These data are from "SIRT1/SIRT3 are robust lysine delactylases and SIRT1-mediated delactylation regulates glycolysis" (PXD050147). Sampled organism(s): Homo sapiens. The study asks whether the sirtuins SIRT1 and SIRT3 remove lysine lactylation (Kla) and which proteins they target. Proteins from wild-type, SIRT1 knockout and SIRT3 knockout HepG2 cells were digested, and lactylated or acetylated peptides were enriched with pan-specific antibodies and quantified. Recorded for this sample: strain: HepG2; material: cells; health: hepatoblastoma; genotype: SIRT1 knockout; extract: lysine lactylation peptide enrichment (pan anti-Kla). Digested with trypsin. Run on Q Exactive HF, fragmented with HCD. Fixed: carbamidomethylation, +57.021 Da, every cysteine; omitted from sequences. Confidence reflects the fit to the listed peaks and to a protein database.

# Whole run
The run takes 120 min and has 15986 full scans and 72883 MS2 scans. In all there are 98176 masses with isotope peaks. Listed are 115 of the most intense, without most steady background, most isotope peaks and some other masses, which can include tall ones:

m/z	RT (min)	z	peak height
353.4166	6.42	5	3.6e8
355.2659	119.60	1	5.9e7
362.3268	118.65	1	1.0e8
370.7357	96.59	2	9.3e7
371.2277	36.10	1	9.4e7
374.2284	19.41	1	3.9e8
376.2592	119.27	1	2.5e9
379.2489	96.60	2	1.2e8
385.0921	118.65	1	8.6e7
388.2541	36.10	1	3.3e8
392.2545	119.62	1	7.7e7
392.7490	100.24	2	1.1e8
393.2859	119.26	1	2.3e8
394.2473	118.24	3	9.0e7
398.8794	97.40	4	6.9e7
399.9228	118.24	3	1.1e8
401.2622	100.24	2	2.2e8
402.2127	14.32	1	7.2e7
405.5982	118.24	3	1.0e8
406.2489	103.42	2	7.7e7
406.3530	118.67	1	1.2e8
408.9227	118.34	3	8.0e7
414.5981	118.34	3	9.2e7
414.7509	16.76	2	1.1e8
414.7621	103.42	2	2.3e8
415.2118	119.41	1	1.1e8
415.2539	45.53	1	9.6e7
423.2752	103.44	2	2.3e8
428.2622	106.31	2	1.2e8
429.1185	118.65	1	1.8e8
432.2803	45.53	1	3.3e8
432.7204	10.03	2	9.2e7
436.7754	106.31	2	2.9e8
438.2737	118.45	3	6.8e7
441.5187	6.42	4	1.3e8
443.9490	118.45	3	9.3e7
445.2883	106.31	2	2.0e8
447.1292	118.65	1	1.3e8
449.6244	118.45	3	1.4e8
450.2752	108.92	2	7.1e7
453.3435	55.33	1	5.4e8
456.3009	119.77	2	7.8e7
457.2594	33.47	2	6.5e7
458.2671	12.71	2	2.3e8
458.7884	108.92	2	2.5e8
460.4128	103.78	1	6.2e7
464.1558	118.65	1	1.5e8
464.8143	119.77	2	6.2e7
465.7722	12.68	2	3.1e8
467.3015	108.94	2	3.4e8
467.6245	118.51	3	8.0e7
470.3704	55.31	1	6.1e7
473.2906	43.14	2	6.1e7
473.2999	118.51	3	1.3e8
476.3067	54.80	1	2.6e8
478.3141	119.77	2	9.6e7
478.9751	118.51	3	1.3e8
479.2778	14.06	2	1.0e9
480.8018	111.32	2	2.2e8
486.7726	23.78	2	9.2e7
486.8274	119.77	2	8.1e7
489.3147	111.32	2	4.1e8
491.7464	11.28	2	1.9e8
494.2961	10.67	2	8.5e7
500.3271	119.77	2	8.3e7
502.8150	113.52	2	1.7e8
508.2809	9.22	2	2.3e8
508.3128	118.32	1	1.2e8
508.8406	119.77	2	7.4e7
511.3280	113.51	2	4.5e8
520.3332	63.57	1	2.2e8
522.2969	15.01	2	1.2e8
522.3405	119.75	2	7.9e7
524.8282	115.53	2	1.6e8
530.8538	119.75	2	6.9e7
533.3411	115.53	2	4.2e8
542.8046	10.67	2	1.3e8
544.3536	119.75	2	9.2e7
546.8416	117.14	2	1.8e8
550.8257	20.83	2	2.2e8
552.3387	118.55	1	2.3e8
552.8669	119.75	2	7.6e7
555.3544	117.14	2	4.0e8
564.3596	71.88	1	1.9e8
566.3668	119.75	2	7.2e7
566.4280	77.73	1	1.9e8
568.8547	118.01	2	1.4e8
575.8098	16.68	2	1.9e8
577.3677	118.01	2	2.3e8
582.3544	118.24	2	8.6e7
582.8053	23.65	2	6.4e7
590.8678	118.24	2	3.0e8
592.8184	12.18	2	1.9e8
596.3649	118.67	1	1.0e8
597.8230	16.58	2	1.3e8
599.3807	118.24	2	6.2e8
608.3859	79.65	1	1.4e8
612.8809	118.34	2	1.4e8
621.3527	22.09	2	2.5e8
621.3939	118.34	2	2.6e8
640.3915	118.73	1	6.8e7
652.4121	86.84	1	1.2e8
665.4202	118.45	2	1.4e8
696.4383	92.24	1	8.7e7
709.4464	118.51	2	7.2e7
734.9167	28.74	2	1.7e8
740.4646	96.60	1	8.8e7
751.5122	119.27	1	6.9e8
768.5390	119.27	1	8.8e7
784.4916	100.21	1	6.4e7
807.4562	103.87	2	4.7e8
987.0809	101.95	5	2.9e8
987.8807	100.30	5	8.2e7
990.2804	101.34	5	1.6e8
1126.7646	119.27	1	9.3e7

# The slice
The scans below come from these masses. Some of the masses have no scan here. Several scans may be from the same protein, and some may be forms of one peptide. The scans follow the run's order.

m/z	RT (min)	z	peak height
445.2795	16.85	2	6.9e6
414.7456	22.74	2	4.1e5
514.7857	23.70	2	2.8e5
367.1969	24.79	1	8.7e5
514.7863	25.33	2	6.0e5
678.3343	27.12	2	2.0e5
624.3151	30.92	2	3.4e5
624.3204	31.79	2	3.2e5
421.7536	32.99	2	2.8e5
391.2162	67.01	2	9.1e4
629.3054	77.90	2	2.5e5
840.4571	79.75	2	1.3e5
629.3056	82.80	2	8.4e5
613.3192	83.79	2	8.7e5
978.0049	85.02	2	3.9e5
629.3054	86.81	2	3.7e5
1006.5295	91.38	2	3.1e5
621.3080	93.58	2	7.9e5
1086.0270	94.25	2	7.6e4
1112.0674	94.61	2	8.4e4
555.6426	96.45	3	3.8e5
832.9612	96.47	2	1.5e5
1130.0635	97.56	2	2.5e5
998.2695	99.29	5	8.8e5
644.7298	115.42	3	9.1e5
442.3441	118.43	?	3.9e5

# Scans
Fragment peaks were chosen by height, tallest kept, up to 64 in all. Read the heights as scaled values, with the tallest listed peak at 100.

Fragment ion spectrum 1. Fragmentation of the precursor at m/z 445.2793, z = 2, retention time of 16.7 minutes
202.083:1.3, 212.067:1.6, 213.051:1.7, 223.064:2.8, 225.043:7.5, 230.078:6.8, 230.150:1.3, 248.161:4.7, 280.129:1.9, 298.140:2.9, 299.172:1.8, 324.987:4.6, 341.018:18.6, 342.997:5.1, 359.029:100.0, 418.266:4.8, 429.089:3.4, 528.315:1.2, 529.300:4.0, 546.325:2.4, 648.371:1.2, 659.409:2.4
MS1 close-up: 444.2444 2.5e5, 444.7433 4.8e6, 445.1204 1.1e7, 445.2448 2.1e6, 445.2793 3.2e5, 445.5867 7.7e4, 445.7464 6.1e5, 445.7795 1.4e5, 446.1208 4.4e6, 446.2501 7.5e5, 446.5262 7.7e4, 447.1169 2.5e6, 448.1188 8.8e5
Plausible peptides:
1) LKGPKFK(lac) [0.20]
2) LKGPK(lac)FK [0.15]
Identified fragments under the best match: 648.371 [y5+]

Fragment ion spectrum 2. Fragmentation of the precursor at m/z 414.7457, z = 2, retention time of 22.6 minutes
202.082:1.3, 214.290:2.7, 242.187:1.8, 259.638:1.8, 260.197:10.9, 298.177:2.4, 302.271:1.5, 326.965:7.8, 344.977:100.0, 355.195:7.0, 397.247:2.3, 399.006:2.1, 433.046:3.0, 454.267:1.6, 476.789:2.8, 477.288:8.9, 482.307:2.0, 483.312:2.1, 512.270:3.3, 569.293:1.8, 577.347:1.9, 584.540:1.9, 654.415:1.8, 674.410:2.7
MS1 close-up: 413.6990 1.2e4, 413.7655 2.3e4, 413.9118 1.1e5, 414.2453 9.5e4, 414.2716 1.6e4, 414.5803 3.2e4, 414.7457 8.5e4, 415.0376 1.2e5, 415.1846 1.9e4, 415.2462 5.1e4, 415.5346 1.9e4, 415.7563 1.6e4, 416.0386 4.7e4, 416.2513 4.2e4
Plausible peptides:
1) GPK(lac)VDIK [0.40]
Identified fragments: 242.187 [y2-H2O+]; 260.197 [y2+]; 355.195 [b3+]; 454.267 [b4+]; 569.293 [b5+]; 674.410 [y5+]

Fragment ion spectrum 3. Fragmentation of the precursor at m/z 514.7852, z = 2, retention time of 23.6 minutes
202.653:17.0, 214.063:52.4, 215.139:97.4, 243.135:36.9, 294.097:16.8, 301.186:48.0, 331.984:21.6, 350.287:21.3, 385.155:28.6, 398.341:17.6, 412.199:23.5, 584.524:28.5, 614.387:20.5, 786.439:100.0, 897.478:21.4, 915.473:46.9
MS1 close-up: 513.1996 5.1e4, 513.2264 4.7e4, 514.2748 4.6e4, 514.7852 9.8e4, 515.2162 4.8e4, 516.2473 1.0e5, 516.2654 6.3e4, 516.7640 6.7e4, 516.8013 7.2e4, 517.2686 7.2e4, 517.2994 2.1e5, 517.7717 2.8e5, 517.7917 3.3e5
Plausible peptides:
1) LEGDLK(lac)GPK [0.35]
2) IEGDLK(lac)GPK [0.35]
Identified fragments under the best match: 215.139 [a2+]; 243.135 [b2+]; 301.186 [y3+]; 614.387 [y5+]; 786.439 [y7+]; 897.478 [y8-H2O+]; 915.473 [y8+]

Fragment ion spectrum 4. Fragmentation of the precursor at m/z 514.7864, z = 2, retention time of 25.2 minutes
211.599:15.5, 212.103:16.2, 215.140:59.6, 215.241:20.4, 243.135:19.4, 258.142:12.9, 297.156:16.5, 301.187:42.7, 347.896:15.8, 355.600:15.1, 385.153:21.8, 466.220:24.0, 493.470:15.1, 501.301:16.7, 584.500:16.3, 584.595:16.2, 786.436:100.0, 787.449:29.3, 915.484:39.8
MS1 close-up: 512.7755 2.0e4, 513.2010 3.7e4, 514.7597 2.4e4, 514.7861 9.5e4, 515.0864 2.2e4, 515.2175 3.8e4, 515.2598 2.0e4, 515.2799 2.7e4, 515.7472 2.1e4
Plausible peptides:
1) LEGDLK(lac)GPK [0.35]
2) IEGDLK(lac)GPK [0.35]
Identified fragments under the best match: 215.140 [a2+]; 243.135 [b2+]; 301.187 [y3+]; 501.301 [y4+]; 786.436 [y7+]; 915.484 [y8+]

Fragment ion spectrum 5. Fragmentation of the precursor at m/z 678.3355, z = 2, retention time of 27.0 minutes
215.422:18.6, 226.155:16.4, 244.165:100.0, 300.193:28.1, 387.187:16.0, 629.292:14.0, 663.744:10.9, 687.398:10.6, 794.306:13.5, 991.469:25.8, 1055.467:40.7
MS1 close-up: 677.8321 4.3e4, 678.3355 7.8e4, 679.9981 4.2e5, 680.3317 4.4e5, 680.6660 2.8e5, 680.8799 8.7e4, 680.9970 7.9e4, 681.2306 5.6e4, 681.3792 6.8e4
Plausible peptides:
1) VK(lac)GEYDM(ox)TVPK selected as M+1 [0.40]
Identified fragments: 226.155 [y2-H2O+]; 244.165 [y2+]; 300.193 [b2+]; 387.187 [internal-K(lac)GE]; 991.469 [y9-CH4SO+]; 1055.467 [y9+]

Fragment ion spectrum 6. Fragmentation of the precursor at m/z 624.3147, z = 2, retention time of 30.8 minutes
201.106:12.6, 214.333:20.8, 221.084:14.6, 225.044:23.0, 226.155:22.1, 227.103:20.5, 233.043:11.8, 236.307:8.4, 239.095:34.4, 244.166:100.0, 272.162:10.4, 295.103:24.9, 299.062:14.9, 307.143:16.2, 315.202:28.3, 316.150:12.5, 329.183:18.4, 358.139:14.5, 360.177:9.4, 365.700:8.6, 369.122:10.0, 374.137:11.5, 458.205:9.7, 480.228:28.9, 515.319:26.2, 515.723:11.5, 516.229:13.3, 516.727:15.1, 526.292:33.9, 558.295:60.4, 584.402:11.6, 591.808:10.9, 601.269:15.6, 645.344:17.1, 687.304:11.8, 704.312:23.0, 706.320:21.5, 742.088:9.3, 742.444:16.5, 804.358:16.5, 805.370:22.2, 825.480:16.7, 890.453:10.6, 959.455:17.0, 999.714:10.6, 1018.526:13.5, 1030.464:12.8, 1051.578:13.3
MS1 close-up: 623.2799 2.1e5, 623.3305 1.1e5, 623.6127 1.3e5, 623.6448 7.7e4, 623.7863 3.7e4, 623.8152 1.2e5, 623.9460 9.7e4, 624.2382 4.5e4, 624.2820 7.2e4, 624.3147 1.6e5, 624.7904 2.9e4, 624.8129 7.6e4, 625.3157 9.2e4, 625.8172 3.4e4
Plausible peptides:
1) MPEM(ox)NIK(lac)APK selected as M+1 [0.75]
Identified fragments: 201.106 [a2+]; 226.155 [y2-H2O+]; 244.166 [y2+]; 315.202 [y3+]; 358.139 [b3+]; 374.137 [internal-PEM(ox)]; 458.205 [b7-NH3++]; 515.319 [y4+]; 526.292 [y9-CH4SO++]; 558.295 [y9++]; 601.269 [internal-PEM(ox)NI]; 742.444 [y6+]; 825.480 [y7-CH4SO+]; 1018.526 [y8+]; 1051.578 [y9-CH4SO+]

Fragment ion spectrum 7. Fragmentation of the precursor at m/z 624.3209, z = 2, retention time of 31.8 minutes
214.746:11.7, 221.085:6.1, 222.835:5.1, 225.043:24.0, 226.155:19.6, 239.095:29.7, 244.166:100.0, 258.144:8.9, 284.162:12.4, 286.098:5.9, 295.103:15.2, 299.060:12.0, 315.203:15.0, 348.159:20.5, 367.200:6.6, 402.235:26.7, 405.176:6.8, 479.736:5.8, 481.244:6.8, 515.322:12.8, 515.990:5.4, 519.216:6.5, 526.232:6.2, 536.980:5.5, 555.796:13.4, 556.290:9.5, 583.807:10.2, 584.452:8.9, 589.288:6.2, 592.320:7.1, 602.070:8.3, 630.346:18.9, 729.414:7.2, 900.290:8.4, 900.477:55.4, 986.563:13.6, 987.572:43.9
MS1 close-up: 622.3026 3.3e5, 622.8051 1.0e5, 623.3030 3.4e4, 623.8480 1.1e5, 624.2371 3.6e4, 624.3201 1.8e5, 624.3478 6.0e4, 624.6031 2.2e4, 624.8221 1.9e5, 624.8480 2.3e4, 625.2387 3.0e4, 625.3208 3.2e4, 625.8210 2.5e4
Plausible peptides:
1) M(ox)K(lac)GNVDISAPK [0.75]
Identified fragments: 226.155 [y2-H2O+]; 244.166 [y2+]; 258.144 [internal-K(lac)G]; 284.162 [b2-CH4SO+]; 315.203 [y3+]; 348.159 [b2+]; 402.235 [y4+]; 405.176 [b3+]; 515.322 [y5+]; 592.320 [p-CH4SO++]; 630.346 [y6+]; 729.414 [y7+]; 900.477 [y9+]

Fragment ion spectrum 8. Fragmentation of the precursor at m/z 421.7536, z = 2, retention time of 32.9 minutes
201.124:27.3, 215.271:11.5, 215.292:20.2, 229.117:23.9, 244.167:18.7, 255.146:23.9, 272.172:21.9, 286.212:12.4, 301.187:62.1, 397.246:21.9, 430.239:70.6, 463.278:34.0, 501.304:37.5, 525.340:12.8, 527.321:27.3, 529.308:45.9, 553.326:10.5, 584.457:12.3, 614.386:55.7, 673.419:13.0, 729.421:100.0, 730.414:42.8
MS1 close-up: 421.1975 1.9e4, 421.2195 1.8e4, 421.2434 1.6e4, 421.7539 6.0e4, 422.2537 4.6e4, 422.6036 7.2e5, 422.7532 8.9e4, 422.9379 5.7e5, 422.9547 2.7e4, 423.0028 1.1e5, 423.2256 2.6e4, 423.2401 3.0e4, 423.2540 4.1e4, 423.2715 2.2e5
Plausible peptides:
1) LDLK(lac)GPK [0.35]
2) LDIK(lac)GPK [0.35]
3) IDIK(lac)GPK [0.20]
Identified fragments under the best match: 201.124 [a2+]; 229.117 [b2+]; 244.167 [y2+]; 301.187 [y3+]; 501.304 [y4+]; 614.386 [y5+]; 729.421 [y6+]

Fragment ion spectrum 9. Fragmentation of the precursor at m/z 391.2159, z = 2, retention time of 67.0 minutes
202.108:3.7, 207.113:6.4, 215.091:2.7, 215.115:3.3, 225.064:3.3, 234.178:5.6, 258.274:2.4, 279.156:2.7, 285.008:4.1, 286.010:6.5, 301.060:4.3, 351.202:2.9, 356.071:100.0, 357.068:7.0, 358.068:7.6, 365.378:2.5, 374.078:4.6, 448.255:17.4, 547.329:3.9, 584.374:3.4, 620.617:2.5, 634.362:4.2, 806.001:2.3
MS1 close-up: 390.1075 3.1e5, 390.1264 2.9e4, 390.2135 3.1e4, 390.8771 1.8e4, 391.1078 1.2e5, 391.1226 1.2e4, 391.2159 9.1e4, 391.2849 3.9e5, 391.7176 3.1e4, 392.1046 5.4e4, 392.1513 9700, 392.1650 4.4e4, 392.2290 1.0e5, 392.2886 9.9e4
Plausible peptides:
1) FSVPGFK [0.99]
Identified fragments: 207.113 [a2+]; 351.202 [y3+]; 448.255 [y4+]; 547.329 [y5+]; 634.362 [y6+]

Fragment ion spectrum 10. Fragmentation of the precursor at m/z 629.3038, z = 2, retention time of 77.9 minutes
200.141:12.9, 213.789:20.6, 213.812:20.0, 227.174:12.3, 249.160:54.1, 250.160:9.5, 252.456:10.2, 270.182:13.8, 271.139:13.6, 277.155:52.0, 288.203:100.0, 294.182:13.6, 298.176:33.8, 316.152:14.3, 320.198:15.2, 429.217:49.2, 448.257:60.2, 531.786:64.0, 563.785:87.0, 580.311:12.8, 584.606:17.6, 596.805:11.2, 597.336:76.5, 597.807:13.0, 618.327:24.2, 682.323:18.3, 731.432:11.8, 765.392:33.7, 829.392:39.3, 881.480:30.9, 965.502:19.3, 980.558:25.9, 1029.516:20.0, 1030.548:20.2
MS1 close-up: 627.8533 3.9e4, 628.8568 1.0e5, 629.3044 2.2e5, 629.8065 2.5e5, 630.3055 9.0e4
Plausible peptides:
1) MPK(lac)FSM(ox)PGFK [0.90]
Identified fragments: 277.155 [y2-NH3+]; 294.182 [y2+]; 429.217 [b3+]; 448.257 [y4+]; 531.786 [y9-CH4SO++]; 563.785 [y9++]; 618.327 [y6-CH4SO+]; 682.323 [y6+]; 765.392 [y7-CH4SO+]; 829.392 [y7+]; 1029.516 [y8+]

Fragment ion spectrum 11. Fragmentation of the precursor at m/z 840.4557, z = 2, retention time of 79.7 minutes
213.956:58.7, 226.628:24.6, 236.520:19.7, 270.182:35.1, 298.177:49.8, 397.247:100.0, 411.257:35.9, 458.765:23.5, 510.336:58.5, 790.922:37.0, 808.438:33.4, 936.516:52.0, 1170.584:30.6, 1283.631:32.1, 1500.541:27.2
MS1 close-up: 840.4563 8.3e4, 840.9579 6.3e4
Plausible peptides:
1) VPK(lac)ISM(ox)PDVDLHLK [0.40]
Identified fragments: 270.182 [internal-PK(lac)-CO]; 298.177 [internal-PK(lac)]; 397.247 [b3+]; 510.336 [b4+]; 790.922 [y13++]; 936.516 [y8+]; 1170.584 [b10+]; 1283.631 [b11+]

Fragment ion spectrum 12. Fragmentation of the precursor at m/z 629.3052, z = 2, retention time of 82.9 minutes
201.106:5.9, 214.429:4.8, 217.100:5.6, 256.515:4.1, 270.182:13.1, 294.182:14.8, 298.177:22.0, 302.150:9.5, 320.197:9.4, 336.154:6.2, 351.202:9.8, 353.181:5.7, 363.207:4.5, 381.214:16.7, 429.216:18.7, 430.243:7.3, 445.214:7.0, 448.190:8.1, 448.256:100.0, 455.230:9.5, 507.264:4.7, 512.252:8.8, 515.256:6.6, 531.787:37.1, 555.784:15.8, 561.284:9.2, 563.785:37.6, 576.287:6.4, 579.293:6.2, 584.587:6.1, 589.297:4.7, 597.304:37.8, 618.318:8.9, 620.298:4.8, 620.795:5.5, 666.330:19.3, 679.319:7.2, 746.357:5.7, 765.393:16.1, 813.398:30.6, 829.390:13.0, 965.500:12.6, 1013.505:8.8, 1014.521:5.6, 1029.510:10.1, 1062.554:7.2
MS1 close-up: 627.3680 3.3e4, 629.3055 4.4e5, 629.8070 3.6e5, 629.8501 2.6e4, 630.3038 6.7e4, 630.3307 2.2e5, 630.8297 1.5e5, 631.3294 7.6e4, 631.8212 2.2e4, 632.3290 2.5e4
Plausible peptides:
1) M(ox)PK(lac)FSMPGFK [0.70]
Identified fragments: 217.100 [a2+]; 294.182 [y2+]; 302.150 [internal-PGF]; 351.202 [y3+]; 381.214 [b3-CH4SO+]; 430.243 [y4-H2O+]; 445.214 [b3+]; 448.256 [y4+]; 507.264 [y8++]; 555.784 [y9++]; 579.293 [y5+]; 597.304 [p-CH4SO++]; 620.298 [p-H2O++]; 620.795 [p-NH3++]; 666.330 [y6+]; 679.319 [b5+]; 746.357 [b6-CH4SO+]; 813.398 [y7+]; 1013.505 [y8+]

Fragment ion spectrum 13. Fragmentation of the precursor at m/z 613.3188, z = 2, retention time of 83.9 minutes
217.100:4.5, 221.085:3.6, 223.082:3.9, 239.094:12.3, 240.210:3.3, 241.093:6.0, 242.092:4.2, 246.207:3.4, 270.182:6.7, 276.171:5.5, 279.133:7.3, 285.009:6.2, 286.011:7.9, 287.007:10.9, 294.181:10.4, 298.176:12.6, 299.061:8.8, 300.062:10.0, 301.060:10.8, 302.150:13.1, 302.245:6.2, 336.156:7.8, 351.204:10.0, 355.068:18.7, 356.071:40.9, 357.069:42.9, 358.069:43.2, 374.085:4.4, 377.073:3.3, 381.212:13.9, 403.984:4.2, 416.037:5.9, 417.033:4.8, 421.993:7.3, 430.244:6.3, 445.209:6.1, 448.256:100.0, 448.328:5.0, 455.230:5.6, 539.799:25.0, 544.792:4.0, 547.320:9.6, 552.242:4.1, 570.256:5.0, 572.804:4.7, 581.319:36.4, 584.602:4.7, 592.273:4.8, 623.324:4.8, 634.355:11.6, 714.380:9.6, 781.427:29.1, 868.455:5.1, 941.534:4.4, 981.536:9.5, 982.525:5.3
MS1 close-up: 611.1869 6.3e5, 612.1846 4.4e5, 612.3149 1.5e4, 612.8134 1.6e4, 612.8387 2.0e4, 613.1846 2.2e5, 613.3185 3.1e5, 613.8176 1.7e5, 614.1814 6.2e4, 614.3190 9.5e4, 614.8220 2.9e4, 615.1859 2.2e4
Compared with scan 9, this peptide measures about 444.21 Da heavier. Recurring here: that scan's y3+, y4+, y5+ and y6+.
Plausible peptides:
1) M(ox)PK(lac)FSVPGFK [0.75]
Identified fragments: 217.100 [a2+]; 276.171 [y2-H2O+]; 294.181 [y2+]; 302.150 [internal-PGF]; 351.204 [y3+]; 381.212 [b3-CH4SO+]; 430.244 [y4-H2O+]; 445.209 [b3+]; 448.256 [y4+]; 539.799 [y9++]; 547.320 [y5+]; 581.319 [p-CH4SO++]; 592.273 [b4+]; 634.355 [y6+]; 714.380 [b6-CH4SO+]; 781.427 [y7+]; 868.455 [b8-CH4SO+]; 981.536 [y8+]

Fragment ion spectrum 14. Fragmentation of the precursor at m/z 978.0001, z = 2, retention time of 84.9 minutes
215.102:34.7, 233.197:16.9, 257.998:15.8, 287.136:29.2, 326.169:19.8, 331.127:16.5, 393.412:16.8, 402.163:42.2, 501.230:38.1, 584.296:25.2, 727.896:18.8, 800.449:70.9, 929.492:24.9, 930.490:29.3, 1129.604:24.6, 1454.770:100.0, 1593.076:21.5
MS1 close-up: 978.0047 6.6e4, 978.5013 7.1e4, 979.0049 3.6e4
Plausible peptides:
1) VDTNAPDLSLEGPEGK(lac)LK [0.35]
Identified fragments: 215.102 [b2+]; 287.136 [internal-TNA]; 326.169 [internal-PDL]; 331.127 [internal-DTN]; 402.163 [internal-DTNA]; 501.230 [b5+]; 727.896 [y13++]; 800.449 [y7+]; 929.492 [y8+]; 930.490 [y8+ iso1]; 1129.604 [y10+]; 1454.770 [y13+]

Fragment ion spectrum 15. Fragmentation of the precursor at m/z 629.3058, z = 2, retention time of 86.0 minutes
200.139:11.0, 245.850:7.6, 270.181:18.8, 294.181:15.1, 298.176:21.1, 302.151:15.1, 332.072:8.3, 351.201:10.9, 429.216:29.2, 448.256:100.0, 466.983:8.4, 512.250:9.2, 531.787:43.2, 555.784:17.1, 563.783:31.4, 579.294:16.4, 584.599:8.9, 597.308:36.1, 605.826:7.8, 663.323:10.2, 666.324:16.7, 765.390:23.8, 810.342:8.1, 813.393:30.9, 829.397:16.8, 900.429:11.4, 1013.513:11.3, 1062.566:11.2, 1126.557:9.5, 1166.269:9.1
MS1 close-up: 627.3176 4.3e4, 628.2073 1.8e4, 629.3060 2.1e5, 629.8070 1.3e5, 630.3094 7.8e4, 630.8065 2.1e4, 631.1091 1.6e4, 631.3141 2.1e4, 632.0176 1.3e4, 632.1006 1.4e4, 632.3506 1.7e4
Plausible peptides:
1) M(ox)PK(lac)FSMPGFK [0.75]
Identified fragments: 294.181 [y2+]; 302.151 [internal-PGF]; 351.201 [y3+]; 448.256 [y4+]; 555.784 [y9++]; 579.294 [y5+]; 666.324 [y6+]; 810.342 [b6+]; 813.393 [y7+]; 900.429 [b8-CH4SO+]; 1013.513 [y8+]

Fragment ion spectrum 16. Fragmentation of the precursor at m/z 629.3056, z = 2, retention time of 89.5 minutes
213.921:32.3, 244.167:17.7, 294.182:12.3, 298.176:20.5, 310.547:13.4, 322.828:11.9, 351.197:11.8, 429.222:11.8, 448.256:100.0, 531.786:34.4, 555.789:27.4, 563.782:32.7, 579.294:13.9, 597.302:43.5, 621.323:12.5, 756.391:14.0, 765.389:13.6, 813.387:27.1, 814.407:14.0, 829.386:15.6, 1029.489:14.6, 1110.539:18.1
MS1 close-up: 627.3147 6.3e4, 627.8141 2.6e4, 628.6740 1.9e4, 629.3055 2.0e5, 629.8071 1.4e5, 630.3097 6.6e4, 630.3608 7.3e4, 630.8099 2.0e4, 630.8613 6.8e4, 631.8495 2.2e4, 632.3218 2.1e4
The same precursor as scan 10, but 12 min later. The peaks in common include scan 10's b3+, y2+, y4+, y7+ and y9++.
Plausible peptides:
1) MPK(lac)FSM(ox)PGFK [0.65]
2) M(ox)PK(lac)FSMPGFK [0.05]
Identified fragments under the best match: 294.182 [y2+]; 351.197 [y3+]; 429.222 [b3+]; 448.256 [y4+]; 531.786 [y9-CH4SO++]; 563.782 [y9++]; 597.302 [p-CH4SO++]; 765.389 [y7-CH4SO+]; 829.386 [y7+]; 1029.489 [y8+]

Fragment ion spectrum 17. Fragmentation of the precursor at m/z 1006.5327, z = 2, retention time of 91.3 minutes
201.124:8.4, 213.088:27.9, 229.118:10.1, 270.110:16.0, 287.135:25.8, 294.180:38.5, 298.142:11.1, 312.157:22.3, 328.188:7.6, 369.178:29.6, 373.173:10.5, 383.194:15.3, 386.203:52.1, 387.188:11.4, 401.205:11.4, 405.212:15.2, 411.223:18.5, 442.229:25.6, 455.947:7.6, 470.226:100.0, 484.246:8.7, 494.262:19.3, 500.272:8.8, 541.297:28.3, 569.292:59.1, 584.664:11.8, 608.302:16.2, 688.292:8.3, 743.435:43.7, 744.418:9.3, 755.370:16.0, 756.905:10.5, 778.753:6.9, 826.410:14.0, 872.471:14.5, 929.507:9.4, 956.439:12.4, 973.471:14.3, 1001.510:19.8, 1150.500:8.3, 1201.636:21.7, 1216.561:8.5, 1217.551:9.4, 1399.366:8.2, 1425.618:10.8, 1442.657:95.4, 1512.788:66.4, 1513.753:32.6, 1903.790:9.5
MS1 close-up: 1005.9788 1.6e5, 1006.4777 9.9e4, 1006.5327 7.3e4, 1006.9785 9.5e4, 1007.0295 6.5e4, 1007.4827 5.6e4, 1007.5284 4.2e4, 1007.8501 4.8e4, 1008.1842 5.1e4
Plausible peptides:
1) IDVTAPDVSIEEPEGK(lac)LK [0.30]
2) IDVTAPDVSIEEPEGKLK(lac) [0.10]
Identified fragments under the best match: 201.124 [a2+]; 229.118 [b2+]; 312.157 [internal-PDV]; 328.188 [b3+]; 369.178 [internal-EGK(lac)-H2O]; 383.194 [internal-APDV]; 387.188 [internal-EGK(lac)]; 411.223 [b4-H2O+]; 500.272 [b5+]; 743.435 [y6+]; 756.905 [y13++]; 872.471 [y7+]; 1001.510 [y8+]; 1201.636 [y10+]; 1512.788 [y13+]

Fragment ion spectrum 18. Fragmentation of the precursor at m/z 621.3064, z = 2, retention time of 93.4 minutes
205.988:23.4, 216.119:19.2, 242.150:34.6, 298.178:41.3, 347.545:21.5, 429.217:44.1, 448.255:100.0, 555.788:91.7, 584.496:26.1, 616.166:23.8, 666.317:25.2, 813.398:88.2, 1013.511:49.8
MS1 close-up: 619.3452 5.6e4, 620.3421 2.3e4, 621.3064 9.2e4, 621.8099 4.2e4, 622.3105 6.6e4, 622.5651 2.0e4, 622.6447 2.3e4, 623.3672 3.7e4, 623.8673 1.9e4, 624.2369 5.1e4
Relative to scan 10, the neutral mass is about 15.99 Da lighter. Recurring here: scan 10's b3+ and y4+. Shifted by that mass, divided by the ion's charge: that scan's y7+ to 813.398, y8+ to 1013.511, y9++ to 555.788.
Plausible peptides:
1) MPK(lac)FSMPGFK [0.90]
Identified fragments: 298.178 [internal-PK(lac)]; 429.217 [b3+]; 448.255 [y4+]; 555.788 [y9++]; 813.398 [y7+]; 1013.511 [y8+]

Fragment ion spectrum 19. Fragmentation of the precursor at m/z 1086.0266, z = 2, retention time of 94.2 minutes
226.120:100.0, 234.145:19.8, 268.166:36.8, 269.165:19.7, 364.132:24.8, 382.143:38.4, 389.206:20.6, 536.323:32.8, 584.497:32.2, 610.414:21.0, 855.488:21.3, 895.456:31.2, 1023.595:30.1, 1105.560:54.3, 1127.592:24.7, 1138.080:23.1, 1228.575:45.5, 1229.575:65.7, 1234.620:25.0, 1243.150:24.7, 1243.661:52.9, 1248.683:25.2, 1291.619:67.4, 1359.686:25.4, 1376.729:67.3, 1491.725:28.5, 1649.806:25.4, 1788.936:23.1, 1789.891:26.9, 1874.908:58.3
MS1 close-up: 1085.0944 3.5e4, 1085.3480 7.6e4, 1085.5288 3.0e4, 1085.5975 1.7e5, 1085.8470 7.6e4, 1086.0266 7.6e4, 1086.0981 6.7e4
Plausible peptides:
1) FSM(ox)PSLK(lac)GEGPEFDVNLSK selected as M+1 [0.40]
Identified fragments: 234.145 [y2+]; 364.132 [b3-H2O+]; 382.143 [b3+]; 1105.560 [y10+]; 1234.620 [y11+]; 1291.619 [y12+]; 1491.725 [y13+]; 1788.936 [y16+]

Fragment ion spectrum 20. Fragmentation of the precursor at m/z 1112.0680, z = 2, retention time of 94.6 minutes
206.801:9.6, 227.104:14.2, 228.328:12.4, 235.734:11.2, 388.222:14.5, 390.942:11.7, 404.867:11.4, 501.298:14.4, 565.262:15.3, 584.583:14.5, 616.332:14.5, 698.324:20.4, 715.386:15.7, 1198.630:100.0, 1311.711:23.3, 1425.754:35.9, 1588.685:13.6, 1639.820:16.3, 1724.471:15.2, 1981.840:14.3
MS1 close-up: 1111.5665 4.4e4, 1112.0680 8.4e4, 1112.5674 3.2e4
Plausible peptides:
1) AEGPEVDVNLPK(lac)ADVDISGPK selected as M+1 [0.40]
Identified fragments: 227.104 [internal-PE]; 388.222 [y4+]; 501.298 [y5+]; 565.262 [b6-H2O+]; 616.332 [y6+]; 715.386 [y7+]; 1198.630 [y11+]; 1311.711 [y12+]; 1425.754 [y13+]

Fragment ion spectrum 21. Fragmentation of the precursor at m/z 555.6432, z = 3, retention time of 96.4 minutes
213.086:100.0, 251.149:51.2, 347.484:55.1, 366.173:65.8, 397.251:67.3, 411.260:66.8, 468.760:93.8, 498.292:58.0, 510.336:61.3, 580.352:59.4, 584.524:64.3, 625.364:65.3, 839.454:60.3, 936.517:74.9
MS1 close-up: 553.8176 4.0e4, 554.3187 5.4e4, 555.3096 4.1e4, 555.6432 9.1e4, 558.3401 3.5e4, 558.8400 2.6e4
Plausible peptides:
1) VPK(lac)ISMPDVDLHLK selected as M+1 [0.40]
Identified fragments: 213.086 [internal-PD]; 251.149 [internal-LH]; 397.251 [b3+]; 411.260 [internal-PK(lac)I]; 468.760 [y8++]; 498.292 [internal-PK(lac)IS]; 510.336 [b4+]; 625.364 [y5+]; 839.454 [y7+]; 936.517 [y8+]

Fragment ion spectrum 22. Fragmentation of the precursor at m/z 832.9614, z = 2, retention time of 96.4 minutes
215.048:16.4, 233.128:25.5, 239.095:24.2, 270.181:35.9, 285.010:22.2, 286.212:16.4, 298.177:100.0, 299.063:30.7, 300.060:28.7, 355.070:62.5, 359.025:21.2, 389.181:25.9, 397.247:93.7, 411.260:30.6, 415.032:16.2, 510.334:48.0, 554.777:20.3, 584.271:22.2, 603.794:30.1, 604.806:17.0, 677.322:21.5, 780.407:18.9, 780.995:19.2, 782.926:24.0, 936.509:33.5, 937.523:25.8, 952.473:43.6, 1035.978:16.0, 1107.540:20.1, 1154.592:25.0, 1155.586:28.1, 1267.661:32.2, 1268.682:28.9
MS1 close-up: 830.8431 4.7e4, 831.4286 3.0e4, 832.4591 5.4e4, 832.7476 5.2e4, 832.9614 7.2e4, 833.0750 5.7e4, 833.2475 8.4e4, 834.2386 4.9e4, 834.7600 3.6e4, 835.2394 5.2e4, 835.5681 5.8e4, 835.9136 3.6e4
Plausible peptides:
1) VPK(lac)ISMPDVDLHLK selected as M+1 [0.40]
Identified fragments: 397.247 [b3+]; 411.260 [internal-PK(lac)I]; 510.334 [b4+]; 782.926 [y13++]; 936.509 [y8+]; 1154.592 [b10+]; 1155.586 [b10+ iso1]; 1267.661 [b11+]

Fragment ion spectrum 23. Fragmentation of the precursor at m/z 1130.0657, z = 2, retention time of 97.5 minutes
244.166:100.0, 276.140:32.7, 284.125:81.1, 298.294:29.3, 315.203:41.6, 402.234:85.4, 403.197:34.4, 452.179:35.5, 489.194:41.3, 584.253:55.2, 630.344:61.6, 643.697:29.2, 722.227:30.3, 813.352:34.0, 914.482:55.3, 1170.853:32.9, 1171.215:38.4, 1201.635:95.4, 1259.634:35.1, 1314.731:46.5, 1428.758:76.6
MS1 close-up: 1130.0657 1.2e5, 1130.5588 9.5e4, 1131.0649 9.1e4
Plausible peptides:
1) GEGPEFDVNLSK(lac)ANVDISAPK [0.40]
Identified fragments: 244.166 [y2+]; 284.125 [internal-EGP]; 315.203 [y3+]; 402.234 [y4+]; 452.179 [b5-H2O+]; 489.194 [internal-PEFD]; 630.344 [y6+]; 813.352 [b8-H2O+]; 914.482 [y9+]; 1201.635 [y11+]; 1314.731 [y12+]; 1428.758 [y13+]

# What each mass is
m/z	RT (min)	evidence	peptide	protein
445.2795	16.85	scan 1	LKGPKFK(lac) (only a guess)	AHNAK, if the peptide is right
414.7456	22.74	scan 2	GPK(lac)VDIK (only a guess)	AHNAK, if the peptide is right
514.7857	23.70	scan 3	LEGDLK(lac)GPK (only a guess)	AHNAK, if the peptide is right
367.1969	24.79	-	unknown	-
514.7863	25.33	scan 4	LEGDLK(lac)GPK (only a guess)	AHNAK, if the peptide is right
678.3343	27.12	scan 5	VK(lac)GEYDM(ox)TVPK selected as M+1 (only a guess)	AHNAK, if the peptide is right
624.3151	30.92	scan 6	MPEM(ox)NIK(lac)APK selected as M+1 (uncertain)	AHNAK, if the peptide is right
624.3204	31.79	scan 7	M(ox)K(lac)GNVDISAPK (uncertain)	AHNAK, if the peptide is right
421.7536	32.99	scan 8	LDLK(lac)GPK (I or L uncertain)	AHNAK (or a close relative)
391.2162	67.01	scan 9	FSVPGFK	AHNAK
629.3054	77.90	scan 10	MPK(lac)FSM(ox)PGFK	AHNAK
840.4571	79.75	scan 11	VPK(lac)ISM(ox)PDVDLHLK (only a guess)	AHNAK, if the peptide is right
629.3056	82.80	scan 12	M(ox)PK(lac)FSMPGFK (uncertain)	AHNAK, if the peptide is right
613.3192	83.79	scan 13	M(ox)PK(lac)FSVPGFK (uncertain)	AHNAK, if the peptide is right
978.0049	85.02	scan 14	VDTNAPDLSLEGPEGK(lac)LK (only a guess)	AHNAK, if the peptide is right
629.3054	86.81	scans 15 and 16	M(ox)PK(lac)FSMPGFK (uncertain)	AHNAK, if the peptide is right
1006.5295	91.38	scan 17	IDVTAPDVSIEEPEGK(lac)LK (only a guess)	AHNAK, if the peptide is right
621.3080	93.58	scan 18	MPK(lac)FSMPGFK	AHNAK
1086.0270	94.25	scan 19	FSM(ox)PSLK(lac)GEGPEFDVNLSK selected as M+1 (only a guess)	AHNAK, if the peptide is right
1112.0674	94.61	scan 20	AEGPEVDVNLPK(lac)ADVDISGPK selected as M+1 (only a guess)	AHNAK, if the peptide is right
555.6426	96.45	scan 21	VPK(lac)ISMPDVDLHLK selected as M+1 (only a guess)	AHNAK, if the peptide is right
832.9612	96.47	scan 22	VPK(lac)ISMPDVDLHLK selected as M+1 (only a guess)	AHNAK, if the peptide is right
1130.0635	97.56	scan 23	GEGPEFDVNLSK(lac)ANVDISAPK (only a guess)	AHNAK, if the peptide is right
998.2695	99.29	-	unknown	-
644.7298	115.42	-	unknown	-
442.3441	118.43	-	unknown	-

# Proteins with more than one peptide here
- Scans 8, 9, 10 and 18: 3 peptides of Neuroblast differentiation-associated protein AHNAK (AHNAK, Q09666). These scans cover residues 757-763, 882-891 and 1074-1080 of its 5890 residues. 1 of the peptides could also come from a close relative. Scans 1, 2, 3, 4, 5, 6, 7, 11, 12, 13, 14, 15, 16, 17, 19, 20, 21, 22 and 23 may belong here too.